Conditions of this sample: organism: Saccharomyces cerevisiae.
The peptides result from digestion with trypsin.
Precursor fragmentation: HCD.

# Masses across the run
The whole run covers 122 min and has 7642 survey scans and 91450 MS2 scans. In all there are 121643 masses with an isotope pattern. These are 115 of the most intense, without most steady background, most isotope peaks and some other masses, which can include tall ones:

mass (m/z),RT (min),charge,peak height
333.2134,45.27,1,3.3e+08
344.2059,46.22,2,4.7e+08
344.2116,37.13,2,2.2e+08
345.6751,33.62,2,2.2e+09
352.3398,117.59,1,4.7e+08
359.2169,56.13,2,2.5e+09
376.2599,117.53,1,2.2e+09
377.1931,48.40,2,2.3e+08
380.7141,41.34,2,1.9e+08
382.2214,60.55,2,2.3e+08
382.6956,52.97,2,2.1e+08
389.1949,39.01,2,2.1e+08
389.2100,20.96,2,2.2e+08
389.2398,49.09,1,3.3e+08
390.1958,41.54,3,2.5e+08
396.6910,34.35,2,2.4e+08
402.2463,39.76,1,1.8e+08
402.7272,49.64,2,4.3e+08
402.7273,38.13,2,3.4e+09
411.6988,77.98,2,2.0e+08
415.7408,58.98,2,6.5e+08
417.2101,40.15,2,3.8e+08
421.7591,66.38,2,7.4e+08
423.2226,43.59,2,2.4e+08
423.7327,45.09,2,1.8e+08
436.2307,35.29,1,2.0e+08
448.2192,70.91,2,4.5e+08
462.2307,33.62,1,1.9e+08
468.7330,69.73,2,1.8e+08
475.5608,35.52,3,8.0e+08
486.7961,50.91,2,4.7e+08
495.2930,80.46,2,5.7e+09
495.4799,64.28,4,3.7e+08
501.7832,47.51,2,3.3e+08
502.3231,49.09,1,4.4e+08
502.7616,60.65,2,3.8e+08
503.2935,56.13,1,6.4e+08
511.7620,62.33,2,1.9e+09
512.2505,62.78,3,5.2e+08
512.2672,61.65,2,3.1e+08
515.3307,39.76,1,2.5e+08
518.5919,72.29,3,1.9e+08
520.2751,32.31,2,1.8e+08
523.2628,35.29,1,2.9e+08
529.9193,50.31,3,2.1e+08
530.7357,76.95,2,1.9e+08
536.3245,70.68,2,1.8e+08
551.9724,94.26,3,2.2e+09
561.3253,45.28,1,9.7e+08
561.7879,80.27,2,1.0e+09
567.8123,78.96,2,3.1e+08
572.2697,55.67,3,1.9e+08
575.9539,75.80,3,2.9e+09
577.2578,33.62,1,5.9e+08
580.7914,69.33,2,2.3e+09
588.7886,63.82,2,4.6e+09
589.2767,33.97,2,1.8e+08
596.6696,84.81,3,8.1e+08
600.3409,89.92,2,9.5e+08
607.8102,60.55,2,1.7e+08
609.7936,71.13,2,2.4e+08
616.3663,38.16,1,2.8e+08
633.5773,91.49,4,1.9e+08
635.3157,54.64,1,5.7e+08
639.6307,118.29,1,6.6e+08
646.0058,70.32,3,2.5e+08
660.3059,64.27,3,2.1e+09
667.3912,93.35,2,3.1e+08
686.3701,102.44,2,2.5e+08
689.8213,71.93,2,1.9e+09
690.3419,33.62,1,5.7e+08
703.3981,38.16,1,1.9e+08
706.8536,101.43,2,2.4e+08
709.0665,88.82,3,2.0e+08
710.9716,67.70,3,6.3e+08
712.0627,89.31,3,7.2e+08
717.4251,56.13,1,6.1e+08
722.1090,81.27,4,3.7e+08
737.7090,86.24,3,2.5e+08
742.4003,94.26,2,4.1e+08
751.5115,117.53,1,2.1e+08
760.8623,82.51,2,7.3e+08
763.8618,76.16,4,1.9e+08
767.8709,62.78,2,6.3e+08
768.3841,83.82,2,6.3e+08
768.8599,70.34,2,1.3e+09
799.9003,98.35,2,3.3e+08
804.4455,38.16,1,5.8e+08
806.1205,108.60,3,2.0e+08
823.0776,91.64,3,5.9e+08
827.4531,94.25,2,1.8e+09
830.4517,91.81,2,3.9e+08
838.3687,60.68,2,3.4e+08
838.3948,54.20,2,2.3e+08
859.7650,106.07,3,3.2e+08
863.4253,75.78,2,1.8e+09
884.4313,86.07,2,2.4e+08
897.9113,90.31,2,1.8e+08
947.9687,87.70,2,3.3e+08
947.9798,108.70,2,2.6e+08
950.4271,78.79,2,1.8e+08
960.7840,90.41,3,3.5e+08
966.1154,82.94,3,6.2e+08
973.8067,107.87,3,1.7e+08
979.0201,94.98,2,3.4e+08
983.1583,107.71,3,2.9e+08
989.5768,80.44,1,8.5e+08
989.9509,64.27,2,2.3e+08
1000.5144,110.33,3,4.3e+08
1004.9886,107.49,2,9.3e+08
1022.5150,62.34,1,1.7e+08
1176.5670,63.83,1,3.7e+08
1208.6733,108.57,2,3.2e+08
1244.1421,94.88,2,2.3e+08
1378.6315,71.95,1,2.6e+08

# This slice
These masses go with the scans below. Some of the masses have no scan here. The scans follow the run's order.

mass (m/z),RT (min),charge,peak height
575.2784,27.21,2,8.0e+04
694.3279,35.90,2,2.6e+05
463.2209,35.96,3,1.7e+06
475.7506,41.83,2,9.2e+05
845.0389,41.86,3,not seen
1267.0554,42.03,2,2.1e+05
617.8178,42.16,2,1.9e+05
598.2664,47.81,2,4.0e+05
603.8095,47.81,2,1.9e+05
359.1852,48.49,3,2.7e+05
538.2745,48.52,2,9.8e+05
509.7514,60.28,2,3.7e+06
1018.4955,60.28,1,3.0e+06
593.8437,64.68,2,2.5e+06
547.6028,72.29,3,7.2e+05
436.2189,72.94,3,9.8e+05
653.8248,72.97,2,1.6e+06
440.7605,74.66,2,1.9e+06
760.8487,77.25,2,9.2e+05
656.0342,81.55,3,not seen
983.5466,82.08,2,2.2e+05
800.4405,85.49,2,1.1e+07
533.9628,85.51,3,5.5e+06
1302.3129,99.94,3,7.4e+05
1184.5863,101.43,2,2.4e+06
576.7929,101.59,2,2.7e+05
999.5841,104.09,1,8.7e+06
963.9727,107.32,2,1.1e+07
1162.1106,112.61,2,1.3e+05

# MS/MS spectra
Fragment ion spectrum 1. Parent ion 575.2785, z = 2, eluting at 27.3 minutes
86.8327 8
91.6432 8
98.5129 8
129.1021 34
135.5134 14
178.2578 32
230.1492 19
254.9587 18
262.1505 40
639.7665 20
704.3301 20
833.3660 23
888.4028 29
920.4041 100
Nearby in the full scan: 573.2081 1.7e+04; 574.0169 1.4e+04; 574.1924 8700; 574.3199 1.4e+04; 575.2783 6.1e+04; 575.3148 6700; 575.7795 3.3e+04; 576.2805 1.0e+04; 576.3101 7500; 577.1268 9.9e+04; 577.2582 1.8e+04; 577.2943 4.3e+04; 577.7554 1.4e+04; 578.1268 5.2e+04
Leading candidate: TKSEQQADSR
Probability: 90%
Fragment assignments: b2+ at 230.15 | y2+ at 262.15 | y6+ at 704.33 | y7+ at 833.37 | b8+ at 888.40 | y8+ at 920.40

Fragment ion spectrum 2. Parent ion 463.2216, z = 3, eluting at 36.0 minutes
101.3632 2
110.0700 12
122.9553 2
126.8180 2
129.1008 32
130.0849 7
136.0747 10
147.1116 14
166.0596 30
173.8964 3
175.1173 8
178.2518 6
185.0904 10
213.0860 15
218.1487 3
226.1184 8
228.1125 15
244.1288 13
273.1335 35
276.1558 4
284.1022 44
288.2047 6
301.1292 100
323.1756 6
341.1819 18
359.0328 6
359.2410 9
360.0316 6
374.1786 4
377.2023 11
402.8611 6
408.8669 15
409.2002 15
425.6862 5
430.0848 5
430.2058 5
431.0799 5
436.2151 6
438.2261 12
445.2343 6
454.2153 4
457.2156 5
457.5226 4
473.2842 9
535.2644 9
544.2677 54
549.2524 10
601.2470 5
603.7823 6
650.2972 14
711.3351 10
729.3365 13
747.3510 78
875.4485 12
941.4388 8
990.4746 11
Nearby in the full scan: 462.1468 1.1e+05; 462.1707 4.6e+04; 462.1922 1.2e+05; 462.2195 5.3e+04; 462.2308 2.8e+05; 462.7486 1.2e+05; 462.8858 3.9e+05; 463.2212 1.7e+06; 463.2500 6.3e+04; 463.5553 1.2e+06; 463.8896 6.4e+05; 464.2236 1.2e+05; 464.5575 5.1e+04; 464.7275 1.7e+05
Leading candidate: YHPDKPTGDTEK
Probability: 99%
Fragment assignments: Imm-H at 110.07 | y1-H2O+ at 129.10 | y1-NH3+ at 130.08 | Imm-Y at 136.07 | y1+ at 147.11 | internal PD-CO at 185.09 | internal PD at 213.09 | internal DK at 244.13 | a2+ at 273.13 | y2+ at 276.16 | b2+ at 301.13 | internal PDK at 341.18 | y7++ at 374.18 | y3+ at 377.20 | y11+++ at 408.87 | y11+++ isotope at 409.20 | y8++ at 438.23 | prec-H2O+++ at 457.22 | y10-H2O++ at 535.26 | y10++ at 544.27 | y5+ at 549.25 | internal PTGDTE at 601.25 | y11-H2O++ at 603.78 | y6+ at 650.30 | y7-H2O+ at 729.34 | y7+ at 747.35 | y8+ at 875.45 | y9+ at 990.47

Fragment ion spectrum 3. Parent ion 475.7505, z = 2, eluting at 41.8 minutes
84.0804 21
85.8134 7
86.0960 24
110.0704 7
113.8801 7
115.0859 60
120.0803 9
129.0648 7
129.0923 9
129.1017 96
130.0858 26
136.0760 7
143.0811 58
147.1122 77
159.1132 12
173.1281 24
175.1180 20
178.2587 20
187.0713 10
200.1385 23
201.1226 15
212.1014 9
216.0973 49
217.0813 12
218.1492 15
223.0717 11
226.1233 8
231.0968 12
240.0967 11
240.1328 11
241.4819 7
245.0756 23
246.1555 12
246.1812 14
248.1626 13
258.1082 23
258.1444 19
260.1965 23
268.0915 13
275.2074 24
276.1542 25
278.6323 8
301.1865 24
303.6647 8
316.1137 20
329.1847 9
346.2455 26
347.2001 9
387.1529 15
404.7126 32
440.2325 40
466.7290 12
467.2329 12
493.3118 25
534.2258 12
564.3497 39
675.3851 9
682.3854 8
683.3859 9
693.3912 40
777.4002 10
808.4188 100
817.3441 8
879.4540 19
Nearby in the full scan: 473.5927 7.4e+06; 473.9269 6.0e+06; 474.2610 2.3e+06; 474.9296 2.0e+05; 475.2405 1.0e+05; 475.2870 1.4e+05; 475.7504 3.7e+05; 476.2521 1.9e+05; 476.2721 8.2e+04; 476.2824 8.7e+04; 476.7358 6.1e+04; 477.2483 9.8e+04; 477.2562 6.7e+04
Leading candidate: AADEAFAKK
Probability: 99%
Fragment assignments: Imm-K-NH3 at 84.08 | a2+ at 115.09 | Imm-F at 120.08 | y1-H2O+ at 129.10 | y1-NH3+ at 130.09 | b2+ at 143.08 | y1+ at 147.11 | internal AD at 187.07 | internal AK at 200.14 | internal DE-CO at 217.08 | b3-H2O+ at 240.10 | internal DE at 245.08 | b3+ at 258.11 | y2+ at 275.21 | internal ADE at 316.11 | y3+ at 346.25 | y6++ at 347.20 | b4+ at 387.15 | y7++ at 404.71 | y8++ at 440.23 | prec-NH3++ at 467.23 | y4+ at 493.31 | y5+ at 564.35 | y6-H2O+ at 675.39 | y6+ at 693.39 | y7+ at 808.42 | y8+ at 879.45

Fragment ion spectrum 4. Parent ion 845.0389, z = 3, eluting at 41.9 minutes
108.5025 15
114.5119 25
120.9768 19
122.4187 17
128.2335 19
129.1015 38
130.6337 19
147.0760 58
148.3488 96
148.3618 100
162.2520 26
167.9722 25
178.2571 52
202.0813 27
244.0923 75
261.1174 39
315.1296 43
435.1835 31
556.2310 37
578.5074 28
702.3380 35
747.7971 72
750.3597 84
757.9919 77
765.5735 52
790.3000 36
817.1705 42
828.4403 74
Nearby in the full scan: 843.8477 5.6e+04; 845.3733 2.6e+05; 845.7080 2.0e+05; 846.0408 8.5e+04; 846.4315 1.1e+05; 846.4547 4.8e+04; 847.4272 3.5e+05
Leading candidate: AGDASTAKPPPNSTNSSGADNSASSNQ
Probability: 60%
Fragment assignments: y1+ at 147.08 | b3+ at 244.09 | y2+ at 261.12 | b4+ at 315.13 | y4+ at 435.18 | b7-H2O+ at 556.23 | b8+ at 702.34

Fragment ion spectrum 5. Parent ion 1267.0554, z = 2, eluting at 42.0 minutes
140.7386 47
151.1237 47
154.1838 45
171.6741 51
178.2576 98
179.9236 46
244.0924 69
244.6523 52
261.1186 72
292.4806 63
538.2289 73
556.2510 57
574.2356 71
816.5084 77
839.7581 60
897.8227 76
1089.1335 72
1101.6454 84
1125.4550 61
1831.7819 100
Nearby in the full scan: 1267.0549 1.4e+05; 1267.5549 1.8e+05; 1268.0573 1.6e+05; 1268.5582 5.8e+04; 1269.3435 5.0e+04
Leading candidate: AGDASTAKPPPNSTNSSGADNSASSNQ
Probability: 60%
Fragment assignments: b3+ at 244.09 | y2+ at 261.12 | b7+ at 574.24 | y19+ at 1831.78

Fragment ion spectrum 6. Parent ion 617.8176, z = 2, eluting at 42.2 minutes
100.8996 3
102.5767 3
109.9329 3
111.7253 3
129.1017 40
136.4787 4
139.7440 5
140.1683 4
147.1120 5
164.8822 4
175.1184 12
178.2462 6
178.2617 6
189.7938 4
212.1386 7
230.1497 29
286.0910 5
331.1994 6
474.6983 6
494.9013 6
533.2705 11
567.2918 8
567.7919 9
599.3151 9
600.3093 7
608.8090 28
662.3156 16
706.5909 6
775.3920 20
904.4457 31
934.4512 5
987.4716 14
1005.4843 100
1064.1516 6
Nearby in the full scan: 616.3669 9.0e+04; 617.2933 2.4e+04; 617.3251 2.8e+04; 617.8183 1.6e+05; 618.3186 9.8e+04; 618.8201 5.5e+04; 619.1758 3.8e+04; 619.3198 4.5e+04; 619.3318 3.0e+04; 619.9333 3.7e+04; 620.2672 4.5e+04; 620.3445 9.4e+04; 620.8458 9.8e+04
Leading candidate: TKTELEETQR
Probability: 99%
Fragment assignments: y1+ at 175.12 | b2-H2O+ at 212.14 | b2+ at 230.15 | b3+ at 331.20 | y4+ at 533.27 | y9++ at 567.29 | y9++ isotope at 567.79 | prec-H2O++ at 608.81 | y5+ at 662.32 | y6+ at 775.39 | y7+ at 904.45 | y8-H2O+ at 987.47 | y8+ at 1005.48

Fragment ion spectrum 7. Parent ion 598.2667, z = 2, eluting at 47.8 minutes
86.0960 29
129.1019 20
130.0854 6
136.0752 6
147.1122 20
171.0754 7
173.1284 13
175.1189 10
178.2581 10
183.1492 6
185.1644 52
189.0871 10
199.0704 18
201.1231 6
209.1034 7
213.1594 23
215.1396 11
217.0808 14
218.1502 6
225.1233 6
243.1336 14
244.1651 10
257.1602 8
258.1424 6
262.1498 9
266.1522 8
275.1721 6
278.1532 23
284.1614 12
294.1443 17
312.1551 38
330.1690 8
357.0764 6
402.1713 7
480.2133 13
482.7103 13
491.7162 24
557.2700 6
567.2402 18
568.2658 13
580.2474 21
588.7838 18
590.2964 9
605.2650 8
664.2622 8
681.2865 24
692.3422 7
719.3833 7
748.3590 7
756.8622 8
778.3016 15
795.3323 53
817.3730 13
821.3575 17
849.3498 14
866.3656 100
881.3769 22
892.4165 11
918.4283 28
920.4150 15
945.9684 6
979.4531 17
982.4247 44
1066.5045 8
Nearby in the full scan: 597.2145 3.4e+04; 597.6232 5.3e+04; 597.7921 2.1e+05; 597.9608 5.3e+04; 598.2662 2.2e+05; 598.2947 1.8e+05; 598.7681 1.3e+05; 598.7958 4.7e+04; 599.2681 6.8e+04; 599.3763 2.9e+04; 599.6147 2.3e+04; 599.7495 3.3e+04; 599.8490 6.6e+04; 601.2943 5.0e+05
Leading candidate: ESIANNSSDMK
Probability: 99%
Fragment assignments: Imm-L/I at 86.10 | y1-H2O+ at 129.10 | y1-NH3+ at 130.09 | y1+ at 147.11 | internal SI-CO at 173.13 | a2+ at 189.09 | b2-H2O+ at 199.07 | internal SI at 201.12 | b2+ at 217.08 | y2+ at 278.15 | b3-H2O+ at 312.16 | b3+ at 330.17 | y4+ at 480.21 | y5+ at 567.24 | y6-NH3+ at 664.26 | y6+ at 681.29 | y7-NH3+ at 778.30 | y7+ at 795.33 | y8-NH3+ at 849.35 | y8+ at 866.37 | y9+ at 979.45

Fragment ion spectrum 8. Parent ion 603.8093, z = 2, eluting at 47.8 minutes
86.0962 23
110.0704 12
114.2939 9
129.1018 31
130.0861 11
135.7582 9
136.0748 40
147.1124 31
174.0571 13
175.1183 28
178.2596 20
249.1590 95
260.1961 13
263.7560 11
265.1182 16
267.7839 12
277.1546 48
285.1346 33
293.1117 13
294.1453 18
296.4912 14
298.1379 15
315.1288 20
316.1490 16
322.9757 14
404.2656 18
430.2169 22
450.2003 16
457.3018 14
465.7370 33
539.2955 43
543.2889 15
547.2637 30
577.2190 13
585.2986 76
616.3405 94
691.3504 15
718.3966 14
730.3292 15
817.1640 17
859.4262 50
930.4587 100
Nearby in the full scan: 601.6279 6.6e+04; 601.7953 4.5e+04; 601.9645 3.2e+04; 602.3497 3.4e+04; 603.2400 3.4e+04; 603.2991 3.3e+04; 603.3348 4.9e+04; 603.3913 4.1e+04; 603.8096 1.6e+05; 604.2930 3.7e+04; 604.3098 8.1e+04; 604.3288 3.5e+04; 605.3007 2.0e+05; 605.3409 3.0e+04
Leading candidate: LYAGADPDTKR
Probability: 99%
Fragment assignments: Imm-L/I at 86.10 | Imm-Y at 136.07 | y1+ at 175.12 | a2+ at 249.16 | b2+ at 277.15 | internal AGAD at 315.13 | y3+ at 404.27 | y8++ at 430.22 | y9++ at 465.74 | y10++ at 547.26 | y5+ at 616.34 | y8+ at 859.43 | y9+ at 930.46

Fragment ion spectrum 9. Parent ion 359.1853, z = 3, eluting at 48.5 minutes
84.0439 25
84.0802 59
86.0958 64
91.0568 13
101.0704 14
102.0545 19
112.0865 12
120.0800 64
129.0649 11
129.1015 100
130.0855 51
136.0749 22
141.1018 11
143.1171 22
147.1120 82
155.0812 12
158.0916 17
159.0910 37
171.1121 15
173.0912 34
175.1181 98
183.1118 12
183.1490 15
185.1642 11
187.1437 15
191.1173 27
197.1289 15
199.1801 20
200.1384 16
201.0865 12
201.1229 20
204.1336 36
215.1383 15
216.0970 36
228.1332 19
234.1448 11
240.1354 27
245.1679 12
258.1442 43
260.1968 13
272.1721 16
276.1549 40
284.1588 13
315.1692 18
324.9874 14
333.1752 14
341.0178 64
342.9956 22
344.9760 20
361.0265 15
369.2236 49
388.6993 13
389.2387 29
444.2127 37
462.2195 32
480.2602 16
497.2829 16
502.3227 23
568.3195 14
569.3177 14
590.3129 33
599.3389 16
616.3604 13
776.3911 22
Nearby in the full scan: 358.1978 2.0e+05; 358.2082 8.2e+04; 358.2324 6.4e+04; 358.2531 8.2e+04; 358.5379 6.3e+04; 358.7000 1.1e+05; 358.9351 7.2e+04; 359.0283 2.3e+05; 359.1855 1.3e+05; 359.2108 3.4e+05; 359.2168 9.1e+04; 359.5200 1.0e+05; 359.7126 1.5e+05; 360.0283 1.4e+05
Leading candidate: VAEWKEEGK
Probability: 99%
Fragment assignments: Imm-E-H2O at 84.04 | Imm-K-NH3 at 84.08 | Imm-E at 102.05 | y1-H2O+ at 129.10 | y1-NH3+ at 130.09 | a2+ at 143.12 | y1+ at 147.11 | Imm-W at 159.09 | b2+ at 171.11 | y2+ at 204.13 | y3-H2O+ at 315.17 | y3+ at 333.18 | y6++ at 388.70 | y4+ at 462.22 | y5+ at 590.31 | y6+ at 776.39

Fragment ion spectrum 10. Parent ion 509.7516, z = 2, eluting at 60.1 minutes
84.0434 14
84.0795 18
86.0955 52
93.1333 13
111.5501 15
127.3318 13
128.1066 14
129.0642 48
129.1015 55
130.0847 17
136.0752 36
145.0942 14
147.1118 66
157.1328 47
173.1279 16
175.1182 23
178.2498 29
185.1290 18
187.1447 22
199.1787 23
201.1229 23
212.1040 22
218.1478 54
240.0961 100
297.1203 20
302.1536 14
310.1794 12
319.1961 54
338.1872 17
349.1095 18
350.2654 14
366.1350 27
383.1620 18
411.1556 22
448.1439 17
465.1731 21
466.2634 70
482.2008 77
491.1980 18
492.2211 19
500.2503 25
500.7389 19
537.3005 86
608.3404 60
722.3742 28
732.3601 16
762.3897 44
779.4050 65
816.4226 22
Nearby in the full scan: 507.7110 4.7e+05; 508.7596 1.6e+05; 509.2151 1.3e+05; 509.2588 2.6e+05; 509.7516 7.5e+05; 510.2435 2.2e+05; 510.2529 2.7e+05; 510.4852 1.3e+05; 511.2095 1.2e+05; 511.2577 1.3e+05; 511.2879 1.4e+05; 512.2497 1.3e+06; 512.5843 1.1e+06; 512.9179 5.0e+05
Leading candidate: (-17.03)-QQGNAAFTAK
Probability: 99%
Fragment assignments: a1+ at 84.04 | Imm-K-NH3 at 84.08 | y1-H2O+ at 129.10 | y1-NH3+ at 130.08 | y1+ at 147.11 | y2-NH3+ at 201.12 | a2+ at 212.10 | y2+ at 218.15 | b2+ at 240.10 | b3+ at 297.12 | y3+ at 319.20 | b4+ at 411.16 | b5-NH3+ at 465.17 | y4+ at 466.26 | b5+ at 482.20 | prec-H2O++ at 500.74 | y5+ at 537.30 | y6+ at 608.34 | y7+ at 722.37 | y8-NH3+ at 762.39 | y8+ at 779.41

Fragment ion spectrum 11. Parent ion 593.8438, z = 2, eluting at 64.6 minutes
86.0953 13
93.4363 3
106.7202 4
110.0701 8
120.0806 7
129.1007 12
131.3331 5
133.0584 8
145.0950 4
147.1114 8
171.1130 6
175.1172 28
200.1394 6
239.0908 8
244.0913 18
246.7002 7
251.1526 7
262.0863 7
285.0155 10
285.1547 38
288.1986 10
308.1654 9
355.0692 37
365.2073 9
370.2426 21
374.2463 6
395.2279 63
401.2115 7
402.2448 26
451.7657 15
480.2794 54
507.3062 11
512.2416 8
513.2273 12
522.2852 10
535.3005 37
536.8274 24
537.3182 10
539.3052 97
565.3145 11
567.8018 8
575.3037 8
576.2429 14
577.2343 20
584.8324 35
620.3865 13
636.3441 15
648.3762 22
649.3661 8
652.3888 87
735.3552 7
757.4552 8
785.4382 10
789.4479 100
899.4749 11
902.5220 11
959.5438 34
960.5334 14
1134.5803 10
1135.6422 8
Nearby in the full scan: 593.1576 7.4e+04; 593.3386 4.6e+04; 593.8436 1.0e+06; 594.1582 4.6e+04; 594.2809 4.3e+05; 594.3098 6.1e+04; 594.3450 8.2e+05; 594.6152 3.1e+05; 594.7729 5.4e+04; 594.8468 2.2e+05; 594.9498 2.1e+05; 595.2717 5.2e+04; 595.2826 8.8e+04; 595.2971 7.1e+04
Leading candidate: GGIGLHIHNIR
Probability: 99%
Fragment assignments: Imm-L/I at 86.10 | Imm-H at 110.07 | internal GI at 171.11 | y1+ at 175.12 | a3+ at 200.14 | b4+ at 285.15 | y2+ at 288.20 | y6++ at 395.23 | y3+ at 402.24 | y7++ at 451.77 | y8++ at 480.28 | y4-NH3+ at 522.29 | b6+ at 535.30 | y9++ at 536.83 | y4+ at 539.31 | prec-H2O++ at 584.83 | a7+ at 620.39 | b7+ at 648.38 | y5+ at 652.39 | b8+ at 785.44 | y6+ at 789.45 | b9+ at 899.47 | y7+ at 902.52 | y8+ at 959.54

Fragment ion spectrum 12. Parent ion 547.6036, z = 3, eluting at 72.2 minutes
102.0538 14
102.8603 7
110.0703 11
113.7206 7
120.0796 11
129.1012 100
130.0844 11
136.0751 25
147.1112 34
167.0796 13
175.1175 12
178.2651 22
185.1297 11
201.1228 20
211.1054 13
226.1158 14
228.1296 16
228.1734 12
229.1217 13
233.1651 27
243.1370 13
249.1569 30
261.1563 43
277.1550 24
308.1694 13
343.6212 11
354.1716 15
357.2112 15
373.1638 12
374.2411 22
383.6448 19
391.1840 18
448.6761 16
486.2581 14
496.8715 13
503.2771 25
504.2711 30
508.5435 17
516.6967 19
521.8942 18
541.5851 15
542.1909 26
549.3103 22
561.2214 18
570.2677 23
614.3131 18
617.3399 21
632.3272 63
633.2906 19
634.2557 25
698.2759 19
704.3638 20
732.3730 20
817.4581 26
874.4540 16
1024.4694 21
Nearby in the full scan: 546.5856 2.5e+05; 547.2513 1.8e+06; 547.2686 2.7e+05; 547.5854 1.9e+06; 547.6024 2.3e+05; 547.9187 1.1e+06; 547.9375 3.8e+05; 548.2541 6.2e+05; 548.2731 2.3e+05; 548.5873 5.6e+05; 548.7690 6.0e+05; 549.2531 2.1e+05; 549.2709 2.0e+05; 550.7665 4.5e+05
Leading candidate: LGHIQEGC[+71.0371]DILDEK
Probability: 90%
Fragment assignments: Imm-E at 102.05 | Imm-H at 110.07 | y1-H2O+ at 129.10 | y1-NH3+ at 130.08 | y1+ at 147.11 | b3+ at 308.17 | y3-H2O+ at 373.16 | y3+ at 391.18 | y4-H2O+ at 486.26 | y4+ at 504.27 | b5+ at 549.31 | y5+ at 617.34 | y6+ at 732.37 | b9+ at 1024.47

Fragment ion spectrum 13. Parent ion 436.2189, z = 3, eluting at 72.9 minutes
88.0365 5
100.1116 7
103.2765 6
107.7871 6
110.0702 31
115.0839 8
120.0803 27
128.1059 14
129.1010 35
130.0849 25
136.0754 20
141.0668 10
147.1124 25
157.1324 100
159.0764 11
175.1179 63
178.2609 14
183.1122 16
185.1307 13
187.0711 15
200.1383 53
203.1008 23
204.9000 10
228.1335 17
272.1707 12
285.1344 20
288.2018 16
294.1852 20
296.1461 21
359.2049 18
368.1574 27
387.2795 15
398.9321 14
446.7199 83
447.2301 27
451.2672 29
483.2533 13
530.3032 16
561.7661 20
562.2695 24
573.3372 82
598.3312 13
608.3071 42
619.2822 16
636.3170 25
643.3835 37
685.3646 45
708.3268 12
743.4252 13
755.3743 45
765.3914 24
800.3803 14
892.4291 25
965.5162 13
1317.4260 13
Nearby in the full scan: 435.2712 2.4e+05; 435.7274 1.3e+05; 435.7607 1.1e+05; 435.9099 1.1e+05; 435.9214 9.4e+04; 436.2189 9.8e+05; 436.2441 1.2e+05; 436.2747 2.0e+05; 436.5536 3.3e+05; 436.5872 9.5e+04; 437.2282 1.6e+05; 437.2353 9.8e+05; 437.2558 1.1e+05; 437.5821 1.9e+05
Leading candidate: AITEHFADQFK
Probability: 99%
Fragment assignments: Imm-H at 110.07 | Imm-F at 120.08 | y1-H2O+ at 129.10 | y1-NH3+ at 130.08 | y1+ at 147.11 | a2+ at 157.13 | b2+ at 185.13 | y2+ at 294.19 | y5-NH3++ at 296.15 | internal TEH at 368.16 | y7++ at 446.72 | y9++ at 561.77 | y9++ isotope at 562.27 | y5+ at 608.31 | y6+ at 755.37 | y7+ at 892.43

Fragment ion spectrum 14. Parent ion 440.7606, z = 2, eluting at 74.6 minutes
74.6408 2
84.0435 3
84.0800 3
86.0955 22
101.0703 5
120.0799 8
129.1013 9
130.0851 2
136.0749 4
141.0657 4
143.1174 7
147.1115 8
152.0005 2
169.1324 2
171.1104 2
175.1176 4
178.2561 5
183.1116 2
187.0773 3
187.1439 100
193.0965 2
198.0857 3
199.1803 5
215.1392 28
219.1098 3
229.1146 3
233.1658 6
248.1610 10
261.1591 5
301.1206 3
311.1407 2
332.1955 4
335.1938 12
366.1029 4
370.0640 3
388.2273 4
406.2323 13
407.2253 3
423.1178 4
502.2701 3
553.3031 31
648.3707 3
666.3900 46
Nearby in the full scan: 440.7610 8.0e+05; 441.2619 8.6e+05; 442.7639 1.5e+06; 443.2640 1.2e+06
Leading candidate: TLIFASTK
Probability: 99%
Fragment assignments: Imm-K-NH3 at 84.08 | Imm-L/I at 86.10 | Imm-F at 120.08 | y1-H2O+ at 129.10 | y1-NH3+ at 130.09 | y1+ at 147.11 | a2+ at 187.14 | b2+ at 215.14 | internal IF-CO at 233.17 | y2+ at 248.16 | internal IF at 261.16 | internal IFA at 332.20 | y3+ at 335.19 | y4+ at 406.23 | y5+ at 553.30 | y6-H2O+ at 648.37 | y6+ at 666.39

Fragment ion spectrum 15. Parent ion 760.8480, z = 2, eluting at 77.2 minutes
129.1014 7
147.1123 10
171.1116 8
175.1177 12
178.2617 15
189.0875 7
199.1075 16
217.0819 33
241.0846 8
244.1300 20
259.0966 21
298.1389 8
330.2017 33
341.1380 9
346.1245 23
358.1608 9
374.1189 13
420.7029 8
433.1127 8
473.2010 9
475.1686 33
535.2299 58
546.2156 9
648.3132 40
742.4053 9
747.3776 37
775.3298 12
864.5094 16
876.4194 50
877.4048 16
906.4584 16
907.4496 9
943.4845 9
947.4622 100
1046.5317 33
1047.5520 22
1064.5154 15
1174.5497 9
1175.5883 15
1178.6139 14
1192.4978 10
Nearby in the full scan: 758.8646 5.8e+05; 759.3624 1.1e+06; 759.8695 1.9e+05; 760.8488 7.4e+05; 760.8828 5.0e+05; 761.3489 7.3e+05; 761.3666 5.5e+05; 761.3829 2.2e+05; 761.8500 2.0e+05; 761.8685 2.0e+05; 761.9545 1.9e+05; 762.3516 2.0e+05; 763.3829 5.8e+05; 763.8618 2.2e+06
Leading candidate: TDEEVAEVIGC[+71.0371]ER
Probability: 90%
Fragment assignments: internal VA at 171.11 | y1+ at 175.12 | a2+ at 189.09 | b2+ at 217.08 | b3+ at 346.12 | internal EEV at 358.16 | internal DEE at 374.12 | b4+ at 475.17 | y4+ at 535.23 | y5+ at 648.31 | y6+ at 747.38 | y7+ at 876.42 | y8+ at 947.46 | y9+ at 1046.53

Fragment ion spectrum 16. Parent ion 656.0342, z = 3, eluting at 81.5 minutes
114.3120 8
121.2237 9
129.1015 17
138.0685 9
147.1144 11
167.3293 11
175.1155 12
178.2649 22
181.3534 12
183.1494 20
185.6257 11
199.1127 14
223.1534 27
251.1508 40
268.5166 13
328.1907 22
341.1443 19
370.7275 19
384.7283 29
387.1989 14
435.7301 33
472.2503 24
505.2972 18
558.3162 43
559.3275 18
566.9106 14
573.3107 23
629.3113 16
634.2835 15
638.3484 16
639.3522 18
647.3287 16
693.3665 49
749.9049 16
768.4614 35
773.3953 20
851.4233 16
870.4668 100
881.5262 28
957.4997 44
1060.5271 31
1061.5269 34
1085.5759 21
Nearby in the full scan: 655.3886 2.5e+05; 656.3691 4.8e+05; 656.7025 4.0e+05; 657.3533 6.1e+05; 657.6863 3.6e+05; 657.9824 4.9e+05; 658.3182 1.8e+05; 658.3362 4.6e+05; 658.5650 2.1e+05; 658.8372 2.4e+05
Leading candidate: HLHGLPILQSPSLTPAER
Probability: 99%
Fragment assignments: y1+ at 175.12 | a2+ at 223.15 | b2+ at 251.15 | b6++ at 328.19 | b7++ at 384.73 | y8++ at 435.73 | y4+ at 472.25 | b9++ at 505.30 | b5+ at 558.32 | b7+ at 768.46 | y8+ at 870.47 | b8+ at 881.53 | y9+ at 957.50 | y10+ at 1085.58

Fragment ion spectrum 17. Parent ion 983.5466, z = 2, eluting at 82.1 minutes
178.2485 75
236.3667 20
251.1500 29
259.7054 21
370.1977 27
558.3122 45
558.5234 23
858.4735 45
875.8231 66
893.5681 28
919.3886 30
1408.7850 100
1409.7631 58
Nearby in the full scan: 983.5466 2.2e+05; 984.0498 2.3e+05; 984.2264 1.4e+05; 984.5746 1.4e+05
Leading candidate: HLHGLPILQSPSLTPAER
Probability: 60%
Fragment assignments: b2+ at 251.15 | b3-H2O+ at 370.20 | b5+ at 558.31 | y16++ at 858.47 | y13+ at 1408.79

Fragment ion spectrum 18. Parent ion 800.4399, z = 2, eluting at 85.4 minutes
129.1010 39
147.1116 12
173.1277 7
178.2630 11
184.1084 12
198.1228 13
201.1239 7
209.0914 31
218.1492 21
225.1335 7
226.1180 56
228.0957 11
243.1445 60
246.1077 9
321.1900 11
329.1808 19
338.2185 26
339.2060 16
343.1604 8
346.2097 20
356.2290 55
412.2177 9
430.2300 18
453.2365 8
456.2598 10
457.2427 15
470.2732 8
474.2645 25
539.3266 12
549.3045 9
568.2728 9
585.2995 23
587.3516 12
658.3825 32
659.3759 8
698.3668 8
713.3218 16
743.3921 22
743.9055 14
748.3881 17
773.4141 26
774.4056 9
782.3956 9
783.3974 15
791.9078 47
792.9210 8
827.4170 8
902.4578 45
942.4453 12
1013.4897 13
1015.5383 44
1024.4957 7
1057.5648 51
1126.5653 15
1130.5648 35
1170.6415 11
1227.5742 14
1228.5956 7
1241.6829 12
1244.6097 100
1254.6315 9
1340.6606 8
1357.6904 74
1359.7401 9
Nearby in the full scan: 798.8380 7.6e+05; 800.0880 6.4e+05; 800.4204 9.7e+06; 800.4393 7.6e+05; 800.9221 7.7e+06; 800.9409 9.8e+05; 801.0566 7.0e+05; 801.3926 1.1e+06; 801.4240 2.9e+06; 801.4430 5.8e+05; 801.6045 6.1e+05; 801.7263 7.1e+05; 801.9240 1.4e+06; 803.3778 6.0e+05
Leading candidate: SSAIAIPTHLYGLEK
Probability: 90%
Fragment assignments: y1-H2O+ at 129.10 | y1+ at 147.11 | b3-H2O+ at 228.10 | b3+ at 246.11 | b5-H2O+ at 412.22 | b5+ at 430.23 | y9+ at 1057.56 | y10+ at 1170.64 | y11+ at 1241.68
Probable second peptide in the scan: NKLNDLEDALQQAK (2+), giving y2+ at 218.15 | b2+ at 243.14 | y3+ at 346.21 | b3+ at 356.23 | b4+ at 470.27 | y4+ at 474.26 | b5+ at 585.30 | y5+ at 587.35 | y6+ at 658.38 | y7+ at 773.41 | b7+ at 827.42 | y8+ at 902.46 | b8+ at 942.45 | b9+ at 1013.49 | y9+ at 1015.54 | b10+ at 1126.57 | y10+ at 1130.56 | y11+ at 1244.61 | b11+ at 1254.63 | y12+ at 1357.69

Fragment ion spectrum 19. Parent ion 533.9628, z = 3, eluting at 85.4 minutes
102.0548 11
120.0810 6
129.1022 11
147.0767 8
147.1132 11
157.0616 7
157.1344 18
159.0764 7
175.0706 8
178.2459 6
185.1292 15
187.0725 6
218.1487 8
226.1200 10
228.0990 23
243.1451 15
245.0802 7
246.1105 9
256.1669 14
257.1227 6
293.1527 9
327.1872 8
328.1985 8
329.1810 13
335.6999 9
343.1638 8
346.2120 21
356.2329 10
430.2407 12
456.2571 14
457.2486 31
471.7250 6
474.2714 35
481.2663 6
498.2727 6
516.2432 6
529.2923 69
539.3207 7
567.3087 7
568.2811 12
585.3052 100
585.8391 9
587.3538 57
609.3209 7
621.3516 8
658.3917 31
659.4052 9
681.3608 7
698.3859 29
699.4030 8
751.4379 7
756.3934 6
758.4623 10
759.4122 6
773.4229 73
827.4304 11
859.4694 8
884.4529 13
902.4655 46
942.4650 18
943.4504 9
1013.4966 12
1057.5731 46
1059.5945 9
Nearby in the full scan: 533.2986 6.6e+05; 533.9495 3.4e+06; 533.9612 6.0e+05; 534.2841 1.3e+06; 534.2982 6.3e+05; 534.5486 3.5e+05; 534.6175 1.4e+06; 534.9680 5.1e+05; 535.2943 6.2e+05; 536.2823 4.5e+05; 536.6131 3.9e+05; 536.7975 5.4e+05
The same neutral mass as scan 18, in a different charge state and at about the same time. The peaks in common include scan 18's b3+, y1+ and y9+.
Leading candidate: SSAIAIPTHLYGLEK
Probability: 99%
Fragment assignments: Imm-E at 102.05 | y1-H2O+ at 129.10 | a2+ at 147.08 | y1+ at 147.11 | b2-H2O+ at 157.06 | b2+ at 175.07 | b3-H2O+ at 228.10 | b3+ at 246.11 | internal AIA at 256.17 | y7++ at 430.24 | y9++ at 529.29 | y10++ at 585.84 | y5+ at 609.32 | y11++ at 621.35 | y7+ at 859.47 | y9+ at 1057.57
Probable second peptide in the scan: NKLNDLEDALQQAK (3+), giving b2+ at 243.15 | y3+ at 346.21 | b3+ at 356.23 | y4+ at 474.27 | b5+ at 585.31 | y5+ at 587.35 | y6+ at 658.39 | b6+ at 698.39 | y7+ at 773.42 | b7+ at 827.43 | y8+ at 902.47 | b9+ at 1013.50

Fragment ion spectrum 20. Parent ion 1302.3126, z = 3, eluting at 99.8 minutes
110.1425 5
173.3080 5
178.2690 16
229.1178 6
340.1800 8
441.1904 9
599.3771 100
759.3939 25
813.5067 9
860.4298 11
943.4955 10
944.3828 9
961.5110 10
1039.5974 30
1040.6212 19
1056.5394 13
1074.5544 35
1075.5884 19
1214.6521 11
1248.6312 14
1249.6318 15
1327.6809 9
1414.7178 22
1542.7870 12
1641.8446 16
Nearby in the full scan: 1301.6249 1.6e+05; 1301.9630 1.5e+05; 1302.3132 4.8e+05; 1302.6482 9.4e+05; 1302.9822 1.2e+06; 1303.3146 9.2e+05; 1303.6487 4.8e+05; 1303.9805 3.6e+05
Leading candidate: KSDSVEITTIC[+71.0371]PDVENSQFVVQSNC[+71.0371]PETIPEILK
Probability: 90%
Fragment assignments: internal VE at 229.12 | y5+ at 599.38 | b7+ at 759.39 | y7+ at 813.51 | b8+ at 860.43 | y9+ at 1039.60 | b10-H2O+ at 1056.54 | b10+ at 1074.55 | b11+ at 1248.63 | b11+ isotope at 1249.63 | y11+ at 1327.68 | y12+ at 1414.72 | y13+ at 1542.79 | y14+ at 1641.84

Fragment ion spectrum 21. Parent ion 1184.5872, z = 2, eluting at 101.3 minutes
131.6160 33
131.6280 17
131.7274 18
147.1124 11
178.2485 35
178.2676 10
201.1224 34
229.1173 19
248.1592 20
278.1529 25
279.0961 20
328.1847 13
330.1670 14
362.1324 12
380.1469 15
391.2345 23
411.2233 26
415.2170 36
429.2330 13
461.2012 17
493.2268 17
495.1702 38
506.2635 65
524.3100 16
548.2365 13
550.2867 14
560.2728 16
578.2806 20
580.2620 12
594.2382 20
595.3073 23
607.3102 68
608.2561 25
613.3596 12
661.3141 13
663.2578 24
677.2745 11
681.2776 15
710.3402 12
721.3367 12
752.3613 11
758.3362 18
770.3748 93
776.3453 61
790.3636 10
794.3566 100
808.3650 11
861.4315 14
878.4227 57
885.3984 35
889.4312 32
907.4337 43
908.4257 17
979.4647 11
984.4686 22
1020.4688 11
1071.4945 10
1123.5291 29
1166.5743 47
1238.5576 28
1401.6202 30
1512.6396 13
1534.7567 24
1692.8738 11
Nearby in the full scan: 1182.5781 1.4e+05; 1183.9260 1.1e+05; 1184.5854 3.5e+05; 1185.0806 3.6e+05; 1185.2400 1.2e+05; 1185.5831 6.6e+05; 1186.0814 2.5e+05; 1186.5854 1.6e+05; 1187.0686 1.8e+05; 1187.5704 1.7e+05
Leading candidate: DIVTLANLQYNGSTPADAFETK
Probability: 99%
Fragment assignments: y1+ at 147.11 | a2+ at 201.12 | b2+ at 229.12 | y2+ at 248.16 | b3+ at 328.18 | b4-H2O+ at 411.22 | b4+ at 429.23 | y4-H2O+ at 506.26 | b5-H2O+ at 524.31 | y5-NH3+ at 578.28 | y5+ at 595.31 | b6+ at 613.36 | y6+ at 710.34 | y8+ at 878.42 | y9+ at 979.46 | y11+ at 1123.53

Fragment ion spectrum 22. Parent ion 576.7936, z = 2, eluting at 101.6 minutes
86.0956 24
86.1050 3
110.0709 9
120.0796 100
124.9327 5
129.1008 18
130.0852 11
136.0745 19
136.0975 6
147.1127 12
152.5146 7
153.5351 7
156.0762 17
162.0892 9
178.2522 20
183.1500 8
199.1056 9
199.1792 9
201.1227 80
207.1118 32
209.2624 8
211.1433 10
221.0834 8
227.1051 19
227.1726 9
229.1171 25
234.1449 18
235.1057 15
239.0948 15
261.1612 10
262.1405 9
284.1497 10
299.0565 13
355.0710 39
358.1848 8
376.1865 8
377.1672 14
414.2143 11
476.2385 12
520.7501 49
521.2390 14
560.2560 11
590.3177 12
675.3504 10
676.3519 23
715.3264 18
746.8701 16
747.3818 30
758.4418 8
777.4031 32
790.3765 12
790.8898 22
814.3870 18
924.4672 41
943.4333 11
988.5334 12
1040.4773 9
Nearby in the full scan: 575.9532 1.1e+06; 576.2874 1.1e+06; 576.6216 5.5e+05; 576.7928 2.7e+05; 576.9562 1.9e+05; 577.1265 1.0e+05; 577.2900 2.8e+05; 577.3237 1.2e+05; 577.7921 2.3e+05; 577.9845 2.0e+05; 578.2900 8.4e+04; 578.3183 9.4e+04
Leading candidate: DLFTSIVDDK
Probability: 99%
Fragment assignments: Imm-L/I at 86.10 | Imm-F at 120.08 | y1-H2O+ at 129.10 | y1-NH3+ at 130.09 | y1+ at 147.11 | a2+ at 201.12 | b2+ at 229.12 | y2+ at 262.14 | b3+ at 376.19 | y3+ at 377.17 | y4+ at 476.24 | y6+ at 676.35 | y7+ at 777.40 | y8+ at 924.47

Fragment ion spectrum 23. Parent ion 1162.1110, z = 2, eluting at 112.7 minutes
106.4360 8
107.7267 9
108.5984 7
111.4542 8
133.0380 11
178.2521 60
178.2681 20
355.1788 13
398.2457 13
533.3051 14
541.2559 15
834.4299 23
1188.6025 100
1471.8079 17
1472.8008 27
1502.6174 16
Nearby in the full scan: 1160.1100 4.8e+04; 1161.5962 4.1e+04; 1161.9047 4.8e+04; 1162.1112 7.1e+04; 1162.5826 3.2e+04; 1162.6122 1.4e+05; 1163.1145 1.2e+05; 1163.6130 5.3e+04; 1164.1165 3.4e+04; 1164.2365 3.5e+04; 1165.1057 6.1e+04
Leading candidate: GGILGYYQGLIPWAWIEASTK
Probability: 60%
Fragment assignments: internal PWA at 355.18 | b5+ at 398.25 | internal PWAW at 541.26 | y7+ at 834.43 | y10+ at 1188.60 | y13+ at 1471.81 | y13+ isotope at 1472.80

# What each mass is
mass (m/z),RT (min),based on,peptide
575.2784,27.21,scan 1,TKSEQQADSR
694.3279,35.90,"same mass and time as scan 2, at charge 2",YHPDKPTGDTEK
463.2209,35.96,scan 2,YHPDKPTGDTEK
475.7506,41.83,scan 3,AADEAFAKK
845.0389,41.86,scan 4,AGDASTAKPPPNSTNSSGADNSASSNQ (uncertain)
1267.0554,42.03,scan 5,AGDASTAKPPPNSTNSSGADNSASSNQ (uncertain)
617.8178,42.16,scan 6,TKTELEETQR
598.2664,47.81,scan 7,ESIANNSSDMK
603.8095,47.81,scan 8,LYAGADPDTKR
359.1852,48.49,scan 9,VAEWKEEGK
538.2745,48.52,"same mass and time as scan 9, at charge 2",VAEWKEEGK
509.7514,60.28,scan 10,(-17.03)-QQGNAAFTAK
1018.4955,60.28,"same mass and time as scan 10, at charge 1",(-17.03)-QQGNAAFTAK
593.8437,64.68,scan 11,GGIGLHIHNIR
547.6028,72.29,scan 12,LGHIQEGC[+71.0371]DILDEK
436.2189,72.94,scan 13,AITEHFADQFK
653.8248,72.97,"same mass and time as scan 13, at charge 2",AITEHFADQFK
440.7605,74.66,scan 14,TLIFASTK
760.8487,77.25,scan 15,TDEEVAEVIGC[+71.0371]ER
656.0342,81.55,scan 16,HLHGLPILQSPSLTPAER
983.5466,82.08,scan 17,HLHGLPILQSPSLTPAER (uncertain)
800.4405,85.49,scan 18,SSAIAIPTHLYGLEK
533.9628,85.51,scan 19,SSAIAIPTHLYGLEK
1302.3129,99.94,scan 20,KSDSVEITTIC[+71.0371]PDVENSQFVVQSNC[+71.0371]PETIPEILK
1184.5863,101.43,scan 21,DIVTLANLQYNGSTPADAFETK
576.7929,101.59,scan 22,DLFTSIVDDK
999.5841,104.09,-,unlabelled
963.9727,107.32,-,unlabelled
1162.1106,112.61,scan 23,GGILGYYQGLIPWAWIEASTK (uncertain)